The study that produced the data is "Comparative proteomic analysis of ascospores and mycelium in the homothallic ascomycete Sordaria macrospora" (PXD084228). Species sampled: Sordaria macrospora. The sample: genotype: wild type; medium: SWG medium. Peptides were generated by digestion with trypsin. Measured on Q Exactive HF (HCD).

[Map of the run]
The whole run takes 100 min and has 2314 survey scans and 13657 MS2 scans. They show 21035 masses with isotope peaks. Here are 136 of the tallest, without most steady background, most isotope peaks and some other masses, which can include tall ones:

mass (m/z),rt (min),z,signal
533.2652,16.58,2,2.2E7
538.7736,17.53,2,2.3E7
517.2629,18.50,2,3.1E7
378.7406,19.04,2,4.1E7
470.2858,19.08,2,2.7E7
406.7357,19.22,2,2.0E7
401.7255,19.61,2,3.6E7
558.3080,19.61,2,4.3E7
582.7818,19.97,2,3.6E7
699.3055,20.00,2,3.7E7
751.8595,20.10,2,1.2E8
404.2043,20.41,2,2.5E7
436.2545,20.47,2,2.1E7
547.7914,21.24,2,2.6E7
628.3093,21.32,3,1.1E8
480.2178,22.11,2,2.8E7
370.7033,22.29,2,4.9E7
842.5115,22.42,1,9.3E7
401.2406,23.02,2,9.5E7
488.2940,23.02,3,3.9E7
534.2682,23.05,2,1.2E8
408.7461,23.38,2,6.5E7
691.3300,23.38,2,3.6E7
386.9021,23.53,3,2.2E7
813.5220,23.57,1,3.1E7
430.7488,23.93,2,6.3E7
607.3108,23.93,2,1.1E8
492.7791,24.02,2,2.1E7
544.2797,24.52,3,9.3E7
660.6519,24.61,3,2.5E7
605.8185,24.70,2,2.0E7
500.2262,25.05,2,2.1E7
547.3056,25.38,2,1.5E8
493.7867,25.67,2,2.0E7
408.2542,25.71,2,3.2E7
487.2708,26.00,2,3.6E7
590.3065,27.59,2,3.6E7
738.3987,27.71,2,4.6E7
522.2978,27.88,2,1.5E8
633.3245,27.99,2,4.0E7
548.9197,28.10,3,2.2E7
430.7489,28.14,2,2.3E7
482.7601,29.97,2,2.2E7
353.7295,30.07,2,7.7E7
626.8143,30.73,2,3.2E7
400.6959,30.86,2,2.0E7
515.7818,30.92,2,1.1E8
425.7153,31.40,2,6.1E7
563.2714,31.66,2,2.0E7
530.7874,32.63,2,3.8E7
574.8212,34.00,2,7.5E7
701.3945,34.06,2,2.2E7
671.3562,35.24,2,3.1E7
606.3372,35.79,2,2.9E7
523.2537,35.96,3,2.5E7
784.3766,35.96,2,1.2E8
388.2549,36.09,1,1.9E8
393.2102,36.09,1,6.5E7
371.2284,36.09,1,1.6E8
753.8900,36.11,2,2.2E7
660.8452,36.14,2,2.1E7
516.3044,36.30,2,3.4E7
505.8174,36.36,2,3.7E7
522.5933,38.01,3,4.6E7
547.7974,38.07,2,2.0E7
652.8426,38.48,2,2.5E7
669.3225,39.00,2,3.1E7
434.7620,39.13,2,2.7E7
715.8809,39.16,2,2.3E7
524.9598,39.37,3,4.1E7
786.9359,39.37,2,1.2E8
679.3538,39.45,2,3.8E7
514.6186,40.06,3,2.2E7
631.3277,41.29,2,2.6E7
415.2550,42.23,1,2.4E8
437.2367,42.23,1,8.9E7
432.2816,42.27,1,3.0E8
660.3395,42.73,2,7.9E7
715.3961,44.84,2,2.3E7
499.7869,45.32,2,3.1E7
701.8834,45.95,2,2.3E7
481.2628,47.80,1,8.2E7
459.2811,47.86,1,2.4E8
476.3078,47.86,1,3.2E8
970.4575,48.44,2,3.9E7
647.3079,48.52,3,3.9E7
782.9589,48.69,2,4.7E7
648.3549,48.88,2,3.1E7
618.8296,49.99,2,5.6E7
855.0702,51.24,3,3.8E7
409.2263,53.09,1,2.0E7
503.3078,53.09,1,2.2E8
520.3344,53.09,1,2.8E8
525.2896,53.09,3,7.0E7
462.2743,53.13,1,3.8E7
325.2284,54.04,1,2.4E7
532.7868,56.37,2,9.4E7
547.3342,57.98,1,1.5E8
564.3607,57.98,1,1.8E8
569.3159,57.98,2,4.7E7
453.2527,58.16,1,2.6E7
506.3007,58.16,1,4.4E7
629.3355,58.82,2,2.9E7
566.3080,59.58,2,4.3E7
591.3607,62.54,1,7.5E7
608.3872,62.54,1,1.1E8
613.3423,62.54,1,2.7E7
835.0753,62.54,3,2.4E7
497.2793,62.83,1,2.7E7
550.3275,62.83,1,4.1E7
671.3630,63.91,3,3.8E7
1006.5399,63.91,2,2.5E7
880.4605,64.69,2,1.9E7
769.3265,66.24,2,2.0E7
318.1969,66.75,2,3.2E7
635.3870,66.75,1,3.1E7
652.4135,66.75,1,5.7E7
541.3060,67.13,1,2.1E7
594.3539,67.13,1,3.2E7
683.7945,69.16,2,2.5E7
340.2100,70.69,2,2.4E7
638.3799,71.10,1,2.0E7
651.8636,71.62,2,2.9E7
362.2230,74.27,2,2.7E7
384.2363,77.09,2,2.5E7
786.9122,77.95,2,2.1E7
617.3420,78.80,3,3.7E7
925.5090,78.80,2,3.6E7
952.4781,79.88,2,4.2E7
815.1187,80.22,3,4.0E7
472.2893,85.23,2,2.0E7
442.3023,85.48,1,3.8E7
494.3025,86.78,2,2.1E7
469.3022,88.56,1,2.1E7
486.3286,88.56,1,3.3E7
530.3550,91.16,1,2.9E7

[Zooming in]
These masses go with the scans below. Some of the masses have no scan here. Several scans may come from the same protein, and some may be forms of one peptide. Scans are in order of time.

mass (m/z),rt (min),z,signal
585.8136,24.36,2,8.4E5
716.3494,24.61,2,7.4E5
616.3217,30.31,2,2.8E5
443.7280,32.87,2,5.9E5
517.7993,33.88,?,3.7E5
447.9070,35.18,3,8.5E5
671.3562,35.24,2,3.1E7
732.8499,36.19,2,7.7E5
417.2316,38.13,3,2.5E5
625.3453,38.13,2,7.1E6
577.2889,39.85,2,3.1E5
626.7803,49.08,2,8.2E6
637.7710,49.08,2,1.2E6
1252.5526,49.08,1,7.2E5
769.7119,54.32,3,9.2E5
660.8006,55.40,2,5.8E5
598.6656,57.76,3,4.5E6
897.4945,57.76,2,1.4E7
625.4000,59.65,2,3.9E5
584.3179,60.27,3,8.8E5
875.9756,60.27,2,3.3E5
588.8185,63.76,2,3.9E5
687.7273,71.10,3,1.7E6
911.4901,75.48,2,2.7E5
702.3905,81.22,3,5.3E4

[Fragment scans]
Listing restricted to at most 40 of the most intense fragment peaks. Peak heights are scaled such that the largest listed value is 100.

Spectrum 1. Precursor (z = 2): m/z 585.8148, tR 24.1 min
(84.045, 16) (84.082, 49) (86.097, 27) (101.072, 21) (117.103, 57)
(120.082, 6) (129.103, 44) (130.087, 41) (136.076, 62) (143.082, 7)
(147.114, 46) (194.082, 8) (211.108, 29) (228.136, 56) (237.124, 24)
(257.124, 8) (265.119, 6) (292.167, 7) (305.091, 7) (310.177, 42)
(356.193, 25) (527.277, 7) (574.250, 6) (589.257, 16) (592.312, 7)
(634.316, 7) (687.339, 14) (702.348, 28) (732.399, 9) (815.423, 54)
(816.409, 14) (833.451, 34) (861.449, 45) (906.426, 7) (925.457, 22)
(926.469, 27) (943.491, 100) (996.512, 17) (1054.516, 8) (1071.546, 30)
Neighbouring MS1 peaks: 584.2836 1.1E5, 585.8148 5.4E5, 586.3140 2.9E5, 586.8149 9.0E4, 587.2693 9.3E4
Proposed sequence: VQQILQEYK with a sodium ion in place of a proton (+21.982 Da); the site is not settled
P(correct): 0.90
Source protein: ATP synthase subunit beta (SMACR_04164, A0A8S8ZKG8)
Marked peaks:
(84.045, 16) [imm Q-NH3] (84.082, 49) [imm K-NH3] (86.097, 27) [imm L/I] (101.072, 21) [imm Q] (117.103, 57) [unknown]
(120.082, 6) [unknown] (129.103, 44) [y1-H2O] (130.087, 41) [y1-NH3] (136.076, 62) [imm Y] (143.082, 7) [unknown]
(147.114, 46) [y1] (194.082, 8) [unknown] (211.108, 29) [b2-NH3] (228.136, 56) [b2] (237.124, 24) [unknown]
(257.124, 8) [internal-QQ] (265.119, 6) [unknown] (292.167, 7) [y2-H2O] (305.091, 7) [unknown] (310.177, 42) [y2]
(356.193, 25) [b3] (527.277, 7) [y8-H2O++] (574.250, 6) [unknown] (589.257, 16) [y4] (592.312, 7) [unknown]
(634.316, 7) [unknown] (687.339, 14) [unknown] (702.348, 28) [y5] (732.399, 9) [unknown] (815.423, 54) [y6]
(816.409, 14) [unknown] (833.451, 34) [a7] (861.449, 45) [b7] (906.426, 7) [unknown] (925.457, 22) [unknown]
(926.469, 27) [y7-NH3] (943.491, 100) [y7] (996.512, 17) [unknown] (1054.516, 8) [y8-NH3] (1071.546, 30) [y8]

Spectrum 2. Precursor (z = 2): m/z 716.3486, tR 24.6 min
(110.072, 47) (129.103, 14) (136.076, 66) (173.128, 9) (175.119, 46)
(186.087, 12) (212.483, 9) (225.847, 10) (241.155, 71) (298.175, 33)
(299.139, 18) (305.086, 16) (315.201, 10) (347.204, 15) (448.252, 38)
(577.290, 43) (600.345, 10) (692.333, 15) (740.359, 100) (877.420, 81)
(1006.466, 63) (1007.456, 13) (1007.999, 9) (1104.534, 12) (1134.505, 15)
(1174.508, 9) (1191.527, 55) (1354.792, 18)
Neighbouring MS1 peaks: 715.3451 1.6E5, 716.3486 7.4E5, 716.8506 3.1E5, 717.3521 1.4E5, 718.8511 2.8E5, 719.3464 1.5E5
Proposed sequence: [+27.9949]-IVGQEHYETATR
P(correct): 0.85
Source protein: ATP synthase subunit beta (SMACR_04164, A0A8S8ZKG8)
Marked peaks:
(110.072, 47) [imm H] (129.103, 14) [unknown] (136.076, 66) [imm Y] (173.128, 9) [unknown] (175.119, 46) [y1]
(186.087, 12) [internal-GQ] (212.483, 9) [unknown] (225.847, 10) [unknown] (241.155, 71) [b2] (298.175, 33) [b3]
(299.139, 18) [unknown] (305.086, 16) [unknown] (315.201, 10) [unknown] (347.204, 15) [y3] (448.252, 38) [y4]
(577.290, 43) [y5] (600.345, 10) [unknown] (692.333, 15) [b6] (740.359, 100) [y6] (877.420, 81) [y7]
(1006.466, 63) [y8] (1007.456, 13) [unknown] (1007.999, 9) [unknown] (1104.534, 12) [unknown] (1134.505, 15) [y9]
(1174.508, 9) [y10-NH3] (1191.527, 55) [y10] (1354.792, 18) [unknown]

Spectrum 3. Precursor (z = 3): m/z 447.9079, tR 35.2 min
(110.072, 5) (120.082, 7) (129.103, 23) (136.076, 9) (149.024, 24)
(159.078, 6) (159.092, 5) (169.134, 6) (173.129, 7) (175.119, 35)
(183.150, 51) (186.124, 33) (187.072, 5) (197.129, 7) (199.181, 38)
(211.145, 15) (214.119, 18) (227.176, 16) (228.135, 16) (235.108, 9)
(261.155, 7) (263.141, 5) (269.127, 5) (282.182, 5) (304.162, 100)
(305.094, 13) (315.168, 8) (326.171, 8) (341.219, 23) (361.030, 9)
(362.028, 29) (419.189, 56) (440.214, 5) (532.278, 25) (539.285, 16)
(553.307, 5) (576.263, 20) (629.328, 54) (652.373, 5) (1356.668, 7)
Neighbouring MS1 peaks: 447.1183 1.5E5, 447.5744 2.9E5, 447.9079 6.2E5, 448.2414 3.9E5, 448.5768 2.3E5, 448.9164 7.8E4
Proposed sequence: IINVTGDPIDER
P(correct): 0.99
Source protein: ATP synthase subunit beta (SMACR_04164, A0A8S8ZKG8)
Marked peaks:
(110.072, 5) [unknown] (120.082, 7) [unknown] (129.103, 23) [unknown] (136.076, 9) [unknown] (149.024, 24) [unknown]
(159.078, 6) [internal-TG] (159.092, 5) [unknown] (169.134, 6) [unknown] (173.129, 7) [unknown] (175.119, 35) [y1]
(183.150, 51) [internal-PI-CO] (186.124, 33) [internal-NV-CO] (187.072, 5) [unknown] (197.129, 7) [unknown] (199.181, 38) [a2]
(211.145, 15) [internal-PI] (214.119, 18) [internal-NV] (227.176, 16) [b2] (228.135, 16) [internal-IN] (235.108, 9) [unknown]
(261.155, 7) [unknown] (263.141, 5) [unknown] (269.127, 5) [unknown] (282.182, 5) [unknown] (304.162, 100) [y2]
(305.094, 13) [unknown] (315.168, 8) [y5++] (326.171, 8) [internal-DPI] (341.219, 23) [b3] (361.030, 9) [unknown]
(362.028, 29) [unknown] (419.189, 56) [y3] (440.214, 5) [unknown] (532.278, 25) [y4] (539.285, 16) [unknown]
(553.307, 5) [unknown] (576.263, 20) [unknown] (629.328, 54) [y5] (652.373, 5) [unknown] (1356.668, 7) [unknown]

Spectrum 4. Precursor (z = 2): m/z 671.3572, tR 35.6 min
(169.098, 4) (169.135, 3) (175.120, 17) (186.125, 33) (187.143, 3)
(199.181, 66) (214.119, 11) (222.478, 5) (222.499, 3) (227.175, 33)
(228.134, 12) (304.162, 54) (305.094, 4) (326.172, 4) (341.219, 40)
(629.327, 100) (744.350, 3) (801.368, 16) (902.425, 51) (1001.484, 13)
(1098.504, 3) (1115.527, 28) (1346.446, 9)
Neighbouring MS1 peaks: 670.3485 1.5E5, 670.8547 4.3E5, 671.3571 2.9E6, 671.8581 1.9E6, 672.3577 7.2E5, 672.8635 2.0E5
Same neutral mass as scan 3, at another charge and at about the same time. The peaks in common include scan 3's b2, b3, y1, y2 and y5.
Proposed sequence: IINVTGDPIDER
P(correct): 0.99
Source protein: ATP synthase subunit beta (SMACR_04164, A0A8S8ZKG8)
Marked peaks:
(169.098, 4) [unknown] (169.135, 3) [unknown] (175.120, 17) [y1] (186.125, 33) [internal-NV-CO] (187.143, 3) [unknown]
(199.181, 66) [a2] (214.119, 11) [internal-NV] (222.478, 5) [unknown] (222.499, 3) [unknown] (227.175, 33) [b2]
(228.134, 12) [internal-IN] (304.162, 54) [y2] (305.094, 4) [unknown] (326.172, 4) [internal-DPI] (341.219, 40) [b3]
(629.327, 100) [y5] (744.350, 3) [y6] (801.368, 16) [y7] (902.425, 51) [y8] (1001.484, 13) [y9]
(1098.504, 3) [y10-NH3] (1115.527, 28) [y10] (1346.446, 9) [unknown]

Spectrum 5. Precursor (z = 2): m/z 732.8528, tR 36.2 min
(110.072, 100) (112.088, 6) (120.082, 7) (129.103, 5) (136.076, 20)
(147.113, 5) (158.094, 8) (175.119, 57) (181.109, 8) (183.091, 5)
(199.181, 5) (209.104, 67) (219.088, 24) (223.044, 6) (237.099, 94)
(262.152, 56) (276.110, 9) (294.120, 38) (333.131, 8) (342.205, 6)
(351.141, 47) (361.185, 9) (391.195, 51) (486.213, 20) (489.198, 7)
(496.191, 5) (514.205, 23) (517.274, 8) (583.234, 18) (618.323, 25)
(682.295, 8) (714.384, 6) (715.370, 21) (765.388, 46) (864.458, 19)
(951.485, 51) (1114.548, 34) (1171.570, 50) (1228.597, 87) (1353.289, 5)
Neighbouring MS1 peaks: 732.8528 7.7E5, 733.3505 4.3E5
Proposed sequence: [+27.9949]-AHGGYSVFTGVGER
P(correct): 0.90
Source protein: ATP synthase subunit beta (SMACR_04164, A0A8S8ZKG8)
Marked peaks:
(110.072, 100) [imm H] (112.088, 6) [imm R-NH3] (120.082, 7) [imm F] (129.103, 5) [unknown] (136.076, 20) [imm Y]
(147.113, 5) [unknown] (158.094, 8) [y1-NH3] (175.119, 57) [y1] (181.109, 8) [unknown] (183.091, 5) [unknown]
(199.181, 5) [unknown] (209.104, 67) [a2] (219.088, 24) [b2-H2O] (223.044, 6) [unknown] (237.099, 94) [b2]
(262.152, 56) [unknown] (276.110, 9) [b3-H2O] (294.120, 38) [b3] (333.131, 8) [b4-H2O] (342.205, 6) [unknown]
(351.141, 47) [b4] (361.185, 9) [y3] (391.195, 51) [unknown] (486.213, 20) [a5] (489.198, 7) [unknown]
(496.191, 5) [b5-H2O] (514.205, 23) [b5] (517.274, 8) [y5] (583.234, 18) [unknown] (618.323, 25) [y6]
(682.295, 8) [b7-H2O] (714.384, 6) [unknown] (715.370, 21) [unknown] (765.388, 46) [y7] (864.458, 19) [y8]
(951.485, 51) [y9] (1114.548, 34) [y10] (1171.570, 50) [y11] (1228.597, 87) [y12] (1353.289, 5) [unknown]

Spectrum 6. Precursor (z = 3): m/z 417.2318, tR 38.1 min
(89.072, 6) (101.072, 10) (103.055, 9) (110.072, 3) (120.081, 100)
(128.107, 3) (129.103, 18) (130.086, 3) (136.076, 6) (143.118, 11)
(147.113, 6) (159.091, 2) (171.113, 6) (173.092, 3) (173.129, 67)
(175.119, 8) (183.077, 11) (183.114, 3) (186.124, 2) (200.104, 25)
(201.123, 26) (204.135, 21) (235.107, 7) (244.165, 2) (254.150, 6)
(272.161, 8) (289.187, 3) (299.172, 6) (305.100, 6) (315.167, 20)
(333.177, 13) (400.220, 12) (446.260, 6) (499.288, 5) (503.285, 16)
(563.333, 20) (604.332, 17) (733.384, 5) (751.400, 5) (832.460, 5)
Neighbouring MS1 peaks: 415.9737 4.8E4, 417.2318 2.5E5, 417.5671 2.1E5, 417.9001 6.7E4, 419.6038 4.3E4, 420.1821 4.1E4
Proposed sequence: TVAQVFTGIEGK
P(correct): 0.99
Source protein: ATP synthase subunit beta (SMACR_04164, A0A8S8ZKG8)
Marked peaks:
(89.072, 6) [unknown] (101.072, 10) [imm Q] (103.055, 9) [unknown] (110.072, 3) [unknown] (120.081, 100) [imm F]
(128.107, 3) [unknown] (129.103, 18) [y1-H2O] (130.086, 3) [y1-NH3] (136.076, 6) [unknown] (143.118, 11) [internal-VA-CO]
(147.113, 6) [y1] (159.091, 2) [unknown] (171.113, 6) [internal-VA] (173.092, 3) [unknown] (173.129, 67) [a2]
(175.119, 8) [unknown] (183.077, 11) [unknown] (183.114, 3) [b2-H2O] (186.124, 2) [y2-H2O] (200.104, 25) [internal-AQ]
(201.123, 26) [b2] (204.135, 21) [y2] (235.107, 7) [unknown] (244.165, 2) [a3] (254.150, 6) [b3-H2O]
(272.161, 8) [b3] (289.187, 3) [unknown] (299.172, 6) [internal-VAQ] (305.100, 6) [unknown] (315.167, 20) [y3-H2O]
(333.177, 13) [y3] (400.220, 12) [b4] (446.260, 6) [y4] (499.288, 5) [b5] (503.285, 16) [y5]
(563.333, 20) [unknown] (604.332, 17) [y6] (733.384, 5) [y7-H2O] (751.400, 5) [y7] (832.460, 5) [y8-H2O]

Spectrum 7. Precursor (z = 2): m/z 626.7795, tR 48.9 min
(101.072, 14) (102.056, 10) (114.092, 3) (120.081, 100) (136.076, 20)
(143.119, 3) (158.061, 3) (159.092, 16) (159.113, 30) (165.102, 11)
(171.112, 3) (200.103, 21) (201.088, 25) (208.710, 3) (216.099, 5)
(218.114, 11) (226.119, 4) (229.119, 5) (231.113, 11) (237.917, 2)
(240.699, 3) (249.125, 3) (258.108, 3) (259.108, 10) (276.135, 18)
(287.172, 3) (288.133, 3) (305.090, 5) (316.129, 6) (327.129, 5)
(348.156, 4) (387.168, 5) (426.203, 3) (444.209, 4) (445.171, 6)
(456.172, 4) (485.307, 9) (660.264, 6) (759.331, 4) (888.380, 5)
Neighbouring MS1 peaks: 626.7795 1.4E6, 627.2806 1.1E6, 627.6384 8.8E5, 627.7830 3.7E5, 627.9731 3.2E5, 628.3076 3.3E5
Proposed sequence: WEESGAVEFQA
P(correct): 0.99
Source protein: ATP citrate synthase (acl2, A0A8S8ZNP2)
Marked peaks:
(101.072, 14) [imm Q] (102.056, 10) [imm E] (114.092, 3) [unknown] (120.081, 100) [imm F] (136.076, 20) [unknown]
(143.119, 3) [internal-AV-CO] (158.061, 3) [unknown] (159.092, 16) [imm W] (159.113, 30) [unknown] (165.102, 11) [unknown]
(171.112, 3) [internal-AV] (200.103, 21) [y2-H2O] (201.088, 25) [y2-NH3] (208.710, 3) [unknown] (216.099, 5) [internal-SGA]
(218.114, 11) [y2] (226.119, 4) [unknown] (229.119, 5) [internal-VE] (231.113, 11) [unknown] (237.917, 2) [unknown]
(240.699, 3) [unknown] (249.125, 3) [unknown] (258.108, 3) [unknown] (259.108, 10) [unknown] (276.135, 18) [internal-FQ]
(287.172, 3) [unknown] (288.133, 3) [a2] (305.090, 5) [unknown] (316.129, 6) [b2] (327.129, 5) [unknown]
(348.156, 4) [y3-NH3] (387.168, 5) [unknown] (426.203, 3) [unknown] (444.209, 4) [unknown] (445.171, 6) [b3]
(456.172, 4) [unknown] (485.307, 9) [unknown] (660.264, 6) [b6] (759.331, 4) [b7] (888.380, 5) [b8]

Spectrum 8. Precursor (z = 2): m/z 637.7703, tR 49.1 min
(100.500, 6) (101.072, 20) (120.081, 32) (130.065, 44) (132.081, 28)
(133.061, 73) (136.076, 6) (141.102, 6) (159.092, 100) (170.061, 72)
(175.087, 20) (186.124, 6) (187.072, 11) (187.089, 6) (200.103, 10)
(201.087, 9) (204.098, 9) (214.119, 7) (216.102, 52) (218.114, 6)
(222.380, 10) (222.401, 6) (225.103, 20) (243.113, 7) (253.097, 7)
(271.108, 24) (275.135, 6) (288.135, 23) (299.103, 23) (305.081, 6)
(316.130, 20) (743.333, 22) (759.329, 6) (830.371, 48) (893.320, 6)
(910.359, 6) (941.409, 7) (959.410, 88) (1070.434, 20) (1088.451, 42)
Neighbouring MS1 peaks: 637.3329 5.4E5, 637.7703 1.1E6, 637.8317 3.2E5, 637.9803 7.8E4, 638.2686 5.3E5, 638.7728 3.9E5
Relative to scan 7, this peptide measures about 21.98 Da heavier. Shared peaks include that scan's b2, b7 and y2. Shifted by that mass: scan 7's b8 to 910.359.
Proposed sequence: WEESGAVEFQA with a sodium ion in place of a proton (+21.982 Da); the site is not settled
P(correct): 0.90
Source protein: ATP citrate synthase (acl2, A0A8S8ZNP2)
Marked peaks:
(100.500, 6) [unknown] (101.072, 20) [imm Q] (120.081, 32) [imm F] (130.065, 44) [unknown] (132.081, 28) [unknown]
(133.061, 73) [unknown] (136.076, 6) [unknown] (141.102, 6) [unknown] (159.092, 100) [imm W] (170.061, 72) [unknown]
(175.087, 20) [unknown] (186.124, 6) [unknown] (187.072, 11) [unknown] (187.089, 6) [unknown] (200.103, 10) [y2-H2O]
(201.087, 9) [y2-NH3] (204.098, 9) [unknown] (214.119, 7) [unknown] (216.102, 52) [unknown] (218.114, 6) [y2]
(222.380, 10) [unknown] (222.401, 6) [unknown] (225.103, 20) [unknown] (243.113, 7) [unknown] (253.097, 7) [unknown]
(271.108, 24) [internal-E[+21.9819]F-CO] (275.135, 6) [unknown] (288.135, 23) [a2] (299.103, 23) [internal-E[+21.9819]F] (305.081, 6) [unknown]
(316.130, 20) [b2] (743.333, 22) [y7] (759.329, 6) [b7] (830.371, 48) [y8] (893.320, 6) [unknown]
(910.359, 6) [b8] (941.409, 7) [y9-H2O] (959.410, 88) [y9] (1070.434, 20) [y10-H2O] (1088.451, 42) [y10]

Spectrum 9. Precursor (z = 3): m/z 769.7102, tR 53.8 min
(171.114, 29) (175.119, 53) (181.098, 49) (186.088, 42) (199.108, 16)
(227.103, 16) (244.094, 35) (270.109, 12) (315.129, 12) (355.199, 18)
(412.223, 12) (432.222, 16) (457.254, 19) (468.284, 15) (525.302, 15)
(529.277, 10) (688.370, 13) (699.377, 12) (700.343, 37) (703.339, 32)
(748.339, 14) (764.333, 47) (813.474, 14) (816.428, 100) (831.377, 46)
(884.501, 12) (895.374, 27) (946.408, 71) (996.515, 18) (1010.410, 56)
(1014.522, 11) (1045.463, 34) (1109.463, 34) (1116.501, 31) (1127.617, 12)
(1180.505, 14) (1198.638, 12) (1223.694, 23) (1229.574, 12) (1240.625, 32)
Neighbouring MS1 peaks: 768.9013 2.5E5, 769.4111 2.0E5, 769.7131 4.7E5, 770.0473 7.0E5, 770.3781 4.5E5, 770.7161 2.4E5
Proposed sequence: IPSAVGYQPTLAVDMGQM[+15.9949]QER
P(correct): 0.80
Competing matches: IPSAVGYQPTLAVDM[+15.9949]GQMQER, probability 0.20
Source protein: ATP synthase subunit beta (SMACR_04164, A0A8S8ZKG8)
Marked peaks, assuming the first:
(171.114, 29) [internal-AV] (175.119, 53) [y1] (181.098, 49) [internal-PT-H2O] (186.088, 42) [internal-GQ] (199.108, 16) [internal-PT]
(227.103, 16) [unknown] (244.094, 35) [unknown] (270.109, 12) [unknown] (315.129, 12) [unknown] (355.199, 18) [internal-PSAV]
(412.223, 12) [unknown] (432.222, 16) [y3] (457.254, 19) [unknown] (468.284, 15) [b5] (525.302, 15) [b6]
(529.277, 10) [unknown] (688.370, 13) [b7] (699.377, 12) [unknown] (700.343, 37) [unknown] (703.339, 32) [unknown]
(748.339, 14) [unknown] (764.333, 47) [y6] (813.474, 14) [unknown] (816.428, 100) [b8] (831.377, 46) [y7-CH4SO]
(884.501, 12) [unknown] (895.374, 27) [y7] (946.408, 71) [y8-CH4SO] (996.515, 18) [b10-H2O] (1010.410, 56) [y8]
(1014.522, 11) [b10] (1045.463, 34) [unknown] (1109.463, 34) [y9] (1116.501, 31) [unknown] (1127.617, 12) [b11]
(1180.505, 14) [y10] (1198.638, 12) [b12] (1223.694, 23) [unknown] (1229.574, 12) [unknown] (1240.625, 32) [unknown]

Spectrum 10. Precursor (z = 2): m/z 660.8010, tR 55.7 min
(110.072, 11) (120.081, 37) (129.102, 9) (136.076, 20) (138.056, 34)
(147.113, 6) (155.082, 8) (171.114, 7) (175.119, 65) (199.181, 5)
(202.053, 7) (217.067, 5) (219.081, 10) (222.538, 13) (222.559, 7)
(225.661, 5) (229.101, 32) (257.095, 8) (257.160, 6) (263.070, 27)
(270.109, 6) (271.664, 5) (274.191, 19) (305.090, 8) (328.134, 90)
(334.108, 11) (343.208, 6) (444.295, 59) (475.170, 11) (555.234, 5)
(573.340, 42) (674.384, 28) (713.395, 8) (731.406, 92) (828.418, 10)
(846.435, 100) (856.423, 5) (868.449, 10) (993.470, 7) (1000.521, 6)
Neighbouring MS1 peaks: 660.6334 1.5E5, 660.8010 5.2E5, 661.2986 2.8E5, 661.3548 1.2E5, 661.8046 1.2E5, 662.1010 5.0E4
Proposed sequence: C[+39.9949]IAM[+15.9949]DGTEGLVR
P(correct): 0.75
Source protein: ATP synthase subunit beta (SMACR_04164, A0A8S8ZKG8), if the peptide is right
Marked peaks:
(110.072, 11) [unknown] (120.081, 37) [unknown] (129.102, 9) [unknown] (136.076, 20) [unknown] (138.056, 34) [unknown]
(147.113, 6) [unknown] (155.082, 8) [unknown] (171.114, 7) [internal-GL] (175.119, 65) [y1] (199.181, 5) [unknown]
(202.053, 7) [unknown] (217.067, 5) [unknown] (219.081, 10) [internal-AM[+15.9949]] (222.538, 13) [unknown] (222.559, 7) [unknown]
(225.661, 5) [unknown] (229.101, 32) [a2] (257.095, 8) [b2] (257.160, 6) [y2-NH3] (263.070, 27) [internal-M[+15.9949]D]
(270.109, 6) [unknown] (271.664, 5) [unknown] (274.191, 19) [y2] (305.090, 8) [unknown] (328.134, 90) [b3]
(334.108, 11) [internal-AM[+15.9949]D] (343.208, 6) [unknown] (444.295, 59) [y4] (475.170, 11) [b4] (555.234, 5) [unknown]
(573.340, 42) [y5] (674.384, 28) [y6] (713.395, 8) [y7-H2O] (731.406, 92) [y7] (828.418, 10) [y8-H2O]
(846.435, 100) [y8] (856.423, 5) [unknown] (868.449, 10) [unknown] (993.470, 7) [y9] (1000.521, 6) [unknown]

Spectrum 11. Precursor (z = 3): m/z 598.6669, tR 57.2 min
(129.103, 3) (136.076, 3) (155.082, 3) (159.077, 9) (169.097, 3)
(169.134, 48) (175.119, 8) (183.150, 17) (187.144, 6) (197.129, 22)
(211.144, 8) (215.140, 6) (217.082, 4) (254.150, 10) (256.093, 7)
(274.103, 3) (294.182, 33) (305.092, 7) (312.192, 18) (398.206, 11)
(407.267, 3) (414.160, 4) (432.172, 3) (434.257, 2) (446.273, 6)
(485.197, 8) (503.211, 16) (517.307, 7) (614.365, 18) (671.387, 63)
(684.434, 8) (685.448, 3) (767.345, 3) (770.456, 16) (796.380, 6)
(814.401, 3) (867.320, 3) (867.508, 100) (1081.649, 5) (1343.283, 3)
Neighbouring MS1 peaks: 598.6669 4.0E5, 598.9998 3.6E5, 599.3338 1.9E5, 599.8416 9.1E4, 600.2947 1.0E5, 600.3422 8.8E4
Proposed sequence: ASDTGAPITIPVGPATLGR
P(correct): 0.99
Source protein: ATP synthase subunit beta (SMACR_04164, A0A8S8ZKG8)
Marked peaks:
(129.103, 3) [unknown] (136.076, 3) [unknown] (155.082, 3) [internal-GP] (159.077, 9) [b2] (169.097, 3) [internal-AP]
(169.134, 48) [internal-PV-CO] (175.119, 8) [y1] (183.150, 17) [internal-PI-CO] (187.144, 6) [internal-IT-CO] (197.129, 22) [internal-PV]
(211.144, 8) [internal-PI] (215.140, 6) [internal-IT] (217.082, 4) [internal-DT] (254.150, 10) [internal-PVG] (256.093, 7) [b3-H2O]
(274.103, 3) [b3] (294.182, 33) [internal-PIT-H2O] (305.092, 7) [unknown] (312.192, 18) [internal-PIT] (398.206, 11) [unknown]
(407.267, 3) [unknown] (414.160, 4) [b5-H2O] (432.172, 3) [b5] (434.257, 2) [y9++] (446.273, 6) [y4]
(485.197, 8) [b6-H2O] (503.211, 16) [b6] (517.307, 7) [y5] (614.365, 18) [y6] (671.387, 63) [y7]
(684.434, 8) [unknown] (685.448, 3) [unknown] (767.345, 3) [unknown] (770.456, 16) [y8] (796.380, 6) [b9-H2O]
(814.401, 3) [b9] (867.320, 3) [unknown] (867.508, 100) [y9] (1081.649, 5) [y11] (1343.283, 3) [unknown]

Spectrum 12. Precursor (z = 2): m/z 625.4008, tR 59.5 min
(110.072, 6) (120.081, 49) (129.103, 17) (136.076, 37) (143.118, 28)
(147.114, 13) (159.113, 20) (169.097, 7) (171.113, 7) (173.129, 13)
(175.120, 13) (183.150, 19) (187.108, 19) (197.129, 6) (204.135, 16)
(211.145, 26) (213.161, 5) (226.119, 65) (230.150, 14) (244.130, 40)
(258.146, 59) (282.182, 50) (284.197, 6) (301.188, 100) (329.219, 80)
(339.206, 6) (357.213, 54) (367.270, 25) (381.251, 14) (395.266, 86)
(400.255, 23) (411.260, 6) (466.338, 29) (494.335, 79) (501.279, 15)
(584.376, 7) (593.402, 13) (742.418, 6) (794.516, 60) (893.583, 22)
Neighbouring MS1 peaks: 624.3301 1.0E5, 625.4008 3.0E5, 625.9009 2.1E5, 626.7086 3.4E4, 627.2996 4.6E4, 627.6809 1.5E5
Proposed sequence: VSGIVPLALVPGK
P(correct): 0.99
Source protein: ATP citrate synthase (acl2, A0A8S8ZNP2)
Marked peaks:
(110.072, 6) [unknown] (120.081, 49) [unknown] (129.103, 17) [y1-H2O] (136.076, 37) [unknown] (143.118, 28) [unknown]
(147.114, 13) [y1] (159.113, 20) [a2] (169.097, 7) [b2-H2O] (171.113, 7) [unknown] (173.129, 13) [unknown]
(175.120, 13) [unknown] (183.150, 19) [unknown] (187.108, 19) [b2] (197.129, 6) [unknown] (204.135, 16) [y2]
(211.145, 26) [unknown] (213.161, 5) [unknown] (226.119, 65) [b3-H2O] (230.150, 14) [unknown] (244.130, 40) [b3]
(258.146, 59) [internal-SGI] (282.182, 50) [internal-PLA] (284.197, 6) [internal-ALV] (301.188, 100) [y3] (329.219, 80) [a4]
(339.206, 6) [b4-H2O] (357.213, 54) [b4] (367.270, 25) [unknown] (381.251, 14) [internal-VPLA] (395.266, 86) [internal-PLAL]
(400.255, 23) [y4] (411.260, 6) [unknown] (466.338, 29) [unknown] (494.335, 79) [internal-PLALV] (501.279, 15) [unknown]
(584.376, 7) [y6] (593.402, 13) [unknown] (742.418, 6) [unknown] (794.516, 60) [y8] (893.583, 22) [y9]

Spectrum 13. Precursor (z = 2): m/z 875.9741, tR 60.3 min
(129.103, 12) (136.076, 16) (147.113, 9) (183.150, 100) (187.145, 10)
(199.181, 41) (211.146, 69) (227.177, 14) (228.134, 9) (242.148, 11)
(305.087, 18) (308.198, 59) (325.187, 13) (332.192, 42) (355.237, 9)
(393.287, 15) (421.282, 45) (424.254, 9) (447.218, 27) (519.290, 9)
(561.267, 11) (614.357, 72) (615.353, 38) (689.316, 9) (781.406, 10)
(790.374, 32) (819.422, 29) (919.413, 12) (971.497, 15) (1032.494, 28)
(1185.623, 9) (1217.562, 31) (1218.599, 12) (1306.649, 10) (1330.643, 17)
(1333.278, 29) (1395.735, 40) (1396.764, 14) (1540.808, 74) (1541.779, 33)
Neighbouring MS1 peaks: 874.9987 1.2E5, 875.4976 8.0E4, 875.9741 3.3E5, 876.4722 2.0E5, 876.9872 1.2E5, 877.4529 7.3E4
Proposed sequence: LPPILNALETQNN[+0.9840]GQK
P(correct): 0.99
Source protein: ATP synthase subunit beta (SMACR_04164, A0A8S8ZKG8)
Marked peaks:
(129.103, 12) [y1-H2O] (136.076, 16) [unknown] (147.113, 9) [y1] (183.150, 100) [a2] (187.145, 10) [unknown]
(199.181, 41) [internal-IL-CO] (211.146, 69) [b2] (227.177, 14) [internal-IL] (228.134, 9) [internal-LN] (242.148, 11) [unknown]
(305.087, 18) [unknown] (308.198, 59) [b3] (325.187, 13) [unknown] (332.192, 42) [y3] (355.237, 9) [unknown]
(393.287, 15) [a4] (421.282, 45) [b4] (424.254, 9) [unknown] (447.218, 27) [y4] (519.290, 9) [unknown]
(561.267, 11) [y5] (614.357, 72) [unknown] (615.353, 38) [unknown] (689.316, 9) [y6] (781.406, 10) [unknown]
(790.374, 32) [y7] (819.422, 29) [y15++] (919.413, 12) [y8] (971.497, 15) [unknown] (1032.494, 28) [y9]
(1185.623, 9) [unknown] (1217.562, 31) [y11] (1218.599, 12) [unknown] (1306.649, 10) [unknown] (1330.643, 17) [y12]
(1333.278, 29) [unknown] (1395.735, 40) [unknown] (1396.764, 14) [unknown] (1540.808, 74) [y14] (1541.779, 33) [unknown]

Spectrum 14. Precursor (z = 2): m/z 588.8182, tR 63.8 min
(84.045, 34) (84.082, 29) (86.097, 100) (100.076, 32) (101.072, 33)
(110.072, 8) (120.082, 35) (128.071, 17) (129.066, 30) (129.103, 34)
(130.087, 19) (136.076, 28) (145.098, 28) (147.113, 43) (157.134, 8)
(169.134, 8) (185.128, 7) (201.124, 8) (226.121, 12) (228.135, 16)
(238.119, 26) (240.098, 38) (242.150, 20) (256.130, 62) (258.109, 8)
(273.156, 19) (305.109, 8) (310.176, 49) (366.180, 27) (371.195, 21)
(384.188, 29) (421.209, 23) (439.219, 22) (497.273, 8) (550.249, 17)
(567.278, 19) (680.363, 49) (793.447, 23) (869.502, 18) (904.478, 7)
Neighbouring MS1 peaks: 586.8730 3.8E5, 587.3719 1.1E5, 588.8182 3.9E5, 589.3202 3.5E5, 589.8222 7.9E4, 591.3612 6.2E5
Proposed sequence: [+27.9949]-VQQILQEYK
P(correct): 0.90
Source protein: ATP synthase subunit beta (SMACR_04164, A0A8S8ZKG8)
Marked peaks:
(84.045, 34) [imm E-H2O] (84.082, 29) [imm K-NH3] (86.097, 100) [imm L/I] (100.076, 32) [a1] (101.072, 33) [imm Q]
(110.072, 8) [unknown] (120.082, 35) [unknown] (128.071, 17) [b1] (129.066, 30) [unknown] (129.103, 34) [y1-H2O]
(130.087, 19) [y1-NH3] (136.076, 28) [imm Y] (145.098, 28) [unknown] (147.113, 43) [y1] (157.134, 8) [unknown]
(169.134, 8) [unknown] (185.128, 7) [unknown] (201.124, 8) [unknown] (226.121, 12) [unknown] (228.135, 16) [a2]
(238.119, 26) [b2-H2O] (240.098, 38) [internal-QE-H2O] (242.150, 20) [internal-QI] (256.130, 62) [b2] (258.109, 8) [internal-QE]
(273.156, 19) [unknown] (305.109, 8) [unknown] (310.176, 49) [y2] (366.180, 27) [b3-H2O] (371.195, 21) [internal-LQE]
(384.188, 29) [b3] (421.209, 23) [y3-H2O] (439.219, 22) [y3] (497.273, 8) [b4] (550.249, 17) [y4-NH3]
(567.278, 19) [y4] (680.363, 49) [y5] (793.447, 23) [y6] (869.502, 18) [unknown] (904.478, 7) [y7-NH3]

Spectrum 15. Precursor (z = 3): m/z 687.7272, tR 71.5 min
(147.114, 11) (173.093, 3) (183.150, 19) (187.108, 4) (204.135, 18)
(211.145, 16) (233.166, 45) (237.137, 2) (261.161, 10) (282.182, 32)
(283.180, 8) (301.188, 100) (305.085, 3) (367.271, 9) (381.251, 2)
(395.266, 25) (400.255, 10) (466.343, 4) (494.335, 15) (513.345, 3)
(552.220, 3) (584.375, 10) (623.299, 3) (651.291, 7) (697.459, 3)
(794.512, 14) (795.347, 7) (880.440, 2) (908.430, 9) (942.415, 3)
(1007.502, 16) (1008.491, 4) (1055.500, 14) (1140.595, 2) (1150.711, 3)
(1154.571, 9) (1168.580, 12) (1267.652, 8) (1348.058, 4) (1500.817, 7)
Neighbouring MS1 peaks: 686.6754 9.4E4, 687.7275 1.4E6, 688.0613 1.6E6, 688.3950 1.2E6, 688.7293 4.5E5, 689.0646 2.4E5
Against scan 12, this peptide measures about 811.37 Da heavier. Shared peaks include scan 12's y1, y2, y3, y4, y6 and y8. Shifted by that mass: scan 12's b3 to 1055.500 (b10 here), b4 to 1168.580 (b11 here).
Proposed sequence: IFGPEMHVSGIVPLALVPGK
P(correct): 0.99
Source protein: ATP citrate synthase (acl2, A0A8S8ZNP2)
Marked peaks:
(147.114, 11) [y1] (173.093, 3) [unknown] (183.150, 19) [internal-PL-CO] (187.108, 4) [y2-NH3] (204.135, 18) [y2]
(211.145, 16) [internal-PL] (233.166, 45) [a2] (237.137, 2) [internal-HV] (261.161, 10) [b2] (282.182, 32) [internal-PLA]
(283.180, 8) [unknown] (301.188, 100) [y3] (305.085, 3) [unknown] (367.271, 9) [unknown] (381.251, 2) [internal-VPLA]
(395.266, 25) [internal-PLAL] (400.255, 10) [y4] (466.343, 4) [unknown] (494.335, 15) [internal-PLALV] (513.345, 3) [y5]
(552.220, 3) [unknown] (584.375, 10) [y6] (623.299, 3) [unknown] (651.291, 7) [unknown] (697.459, 3) [y7]
(794.512, 14) [y8] (795.347, 7) [unknown] (880.440, 2) [unknown] (908.430, 9) [unknown] (942.415, 3) [unknown]
(1007.502, 16) [unknown] (1008.491, 4) [unknown] (1055.500, 14) [b10] (1140.595, 2) [a11] (1150.711, 3) [y12]
(1154.571, 9) [unknown] (1168.580, 12) [b11] (1267.652, 8) [b12] (1348.058, 4) [unknown] (1500.817, 7) [unknown]

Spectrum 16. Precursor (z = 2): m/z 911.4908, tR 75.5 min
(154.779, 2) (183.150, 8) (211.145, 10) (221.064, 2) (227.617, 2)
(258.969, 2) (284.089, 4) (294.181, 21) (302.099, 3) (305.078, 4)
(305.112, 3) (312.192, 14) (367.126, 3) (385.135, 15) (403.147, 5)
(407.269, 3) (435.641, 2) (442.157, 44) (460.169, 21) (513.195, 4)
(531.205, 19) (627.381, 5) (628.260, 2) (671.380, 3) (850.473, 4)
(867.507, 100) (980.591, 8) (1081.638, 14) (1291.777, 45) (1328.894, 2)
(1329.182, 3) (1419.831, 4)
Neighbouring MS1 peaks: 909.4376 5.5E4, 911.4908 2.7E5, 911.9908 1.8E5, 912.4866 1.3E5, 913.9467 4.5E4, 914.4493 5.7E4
Relative to scan 11, the neutral mass is about 27.99 Da heavier. The peaks in common include scan 11's y7, y9 and y11. Moved by the same mass: that scan's b3 to 302.099, b5 to 460.169, b6 to 531.205.
Proposed sequence: [+27.9949]-ASDTGAPITIPVGPATLGR
P(correct): 0.85
Source protein: ATP synthase subunit beta (SMACR_04164, A0A8S8ZKG8)
Marked peaks:
(154.779, 2) [unknown] (183.150, 8) [internal-PI-CO] (211.145, 10) [internal-PI] (221.064, 2) [unknown] (227.617, 2) [unknown]
(258.969, 2) [unknown] (284.089, 4) [b3-H2O] (294.181, 21) [internal-PIT-H2O] (302.099, 3) [b3] (305.078, 4) [unknown]
(305.112, 3) [unknown] (312.192, 14) [internal-PIT] (367.126, 3) [unknown] (385.135, 15) [b4-H2O] (403.147, 5) [b4]
(407.269, 3) [unknown] (435.641, 2) [unknown] (442.157, 44) [b5-H2O] (460.169, 21) [b5] (513.195, 4) [b6-H2O]
(531.205, 19) [b6] (627.381, 5) [unknown] (628.260, 2) [b7] (671.380, 3) [y7] (850.473, 4) [y9-NH3]
(867.507, 100) [y9] (980.591, 8) [y10] (1081.638, 14) [y11] (1291.777, 45) [y13] (1328.894, 2) [unknown]
(1329.182, 3) [unknown] (1419.831, 4) [y15]

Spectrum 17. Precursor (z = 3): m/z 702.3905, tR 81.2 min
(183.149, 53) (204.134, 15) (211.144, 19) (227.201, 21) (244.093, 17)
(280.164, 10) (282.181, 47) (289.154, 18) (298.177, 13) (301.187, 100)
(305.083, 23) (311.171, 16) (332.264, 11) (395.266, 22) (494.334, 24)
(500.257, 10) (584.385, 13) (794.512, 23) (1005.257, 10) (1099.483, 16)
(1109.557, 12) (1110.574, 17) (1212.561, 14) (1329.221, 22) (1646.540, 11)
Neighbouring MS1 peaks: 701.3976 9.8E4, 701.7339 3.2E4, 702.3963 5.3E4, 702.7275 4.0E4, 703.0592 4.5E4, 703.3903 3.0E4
Proposed sequence: [+27.9949]-IFGPEM[+15.9949]HVSGIVPLALVPGK
P(correct): 0.35
Source protein: ATP citrate synthase (acl2, A0A8S8ZNP2), if the peptide is right
Marked peaks:
(183.149, 53) [unknown] (204.134, 15) [y2] (211.144, 19) [unknown] (227.201, 21) [unknown] (244.093, 17) [unknown]
(280.164, 10) [unknown] (282.181, 47) [internal-PLA] (289.154, 18) [b2] (298.177, 13) [unknown] (301.187, 100) [y3]
(305.083, 23) [unknown] (311.171, 16) [unknown] (332.264, 11) [unknown] (395.266, 22) [internal-PLAL] (494.334, 24) [internal-PLALV]
(500.257, 10) [unknown] (584.385, 13) [unknown] (794.512, 23) [y8] (1005.257, 10) [unknown] (1099.483, 16) [b10]
(1109.557, 12) [unknown] (1110.574, 17) [unknown] (1212.561, 14) [b11] (1329.221, 22) [unknown] (1646.540, 11) [unknown]

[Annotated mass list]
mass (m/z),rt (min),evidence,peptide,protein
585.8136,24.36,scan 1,VQQILQEYK with a sodium ion in place of a proton (+21.982 Da) (unlocalised),ATP synthase subunit beta (A0A8S8ZKG8)
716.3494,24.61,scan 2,[+27.9949]-IVGQEHYETATR,ATP synthase subunit beta (A0A8S8ZKG8)
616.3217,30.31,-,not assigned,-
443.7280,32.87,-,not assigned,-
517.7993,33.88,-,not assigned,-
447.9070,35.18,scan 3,IINVTGDPIDER,ATP synthase subunit beta (A0A8S8ZKG8)
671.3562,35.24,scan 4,IINVTGDPIDER,ATP synthase subunit beta (A0A8S8ZKG8)
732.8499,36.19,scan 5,[+27.9949]-AHGGYSVFTGVGER,ATP synthase subunit beta (A0A8S8ZKG8)
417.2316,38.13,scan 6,TVAQVFTGIEGK,ATP synthase subunit beta (A0A8S8ZKG8)
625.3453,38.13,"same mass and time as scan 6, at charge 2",TVAQVFTGIEGK,ATP synthase subunit beta (A0A8S8ZKG8)
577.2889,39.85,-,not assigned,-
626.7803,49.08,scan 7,WEESGAVEFQA,acl2
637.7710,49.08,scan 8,WEESGAVEFQA with a sodium ion in place of a proton (+21.982 Da) (unlocalised),acl2
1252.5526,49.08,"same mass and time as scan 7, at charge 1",WEESGAVEFQA,acl2
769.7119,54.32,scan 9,IPSAVGYQPTLAVDMGQM[+15.9949]QER (site uncertain),ATP synthase subunit beta (A0A8S8ZKG8)
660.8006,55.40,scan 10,C[+39.9949]IAM[+15.9949]DGTEGLVR (uncertain),"ATP synthase subunit beta (A0A8S8ZKG8), if the peptide is right"
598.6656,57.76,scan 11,ASDTGAPITIPVGPATLGR,ATP synthase subunit beta (A0A8S8ZKG8)
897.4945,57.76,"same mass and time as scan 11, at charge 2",ASDTGAPITIPVGPATLGR,ATP synthase subunit beta (A0A8S8ZKG8)
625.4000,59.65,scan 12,VSGIVPLALVPGK,acl2
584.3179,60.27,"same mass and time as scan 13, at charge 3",LPPILNALETQNN[+0.9840]GQK,ATP synthase subunit beta (A0A8S8ZKG8)
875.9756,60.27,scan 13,LPPILNALETQNN[+0.9840]GQK,ATP synthase subunit beta (A0A8S8ZKG8)
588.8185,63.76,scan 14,[+27.9949]-VQQILQEYK,ATP synthase subunit beta (A0A8S8ZKG8)
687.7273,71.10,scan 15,IFGPEMHVSGIVPLALVPGK,acl2
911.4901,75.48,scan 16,[+27.9949]-ASDTGAPITIPVGPATLGR,ATP synthase subunit beta (A0A8S8ZKG8)
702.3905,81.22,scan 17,[+27.9949]-IFGPEM[+15.9949]HVSGIVPLALVPGK (only a guess),"acl2, if the peptide is right"

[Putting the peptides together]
- Scans 1, 2, 3, 4, 5, 6, 9, 11, 13, 14 and 16: 8 peptides of ATP synthase subunit beta (SMACR_04164, A0A8S8ZKG8). These scans cover residues 68-83, 114-144, 215-228, 313-333, 400-420 and 457-468 of its 519 residues. Scan 10 may belong here too.
- Scans 7, 8, 12 and 15: 3 peptides of ATP citrate synthase (acl2, A0A8S8ZNP2). These scans cover residues 457-487 of its 487 residues. Scan 17 may belong here too.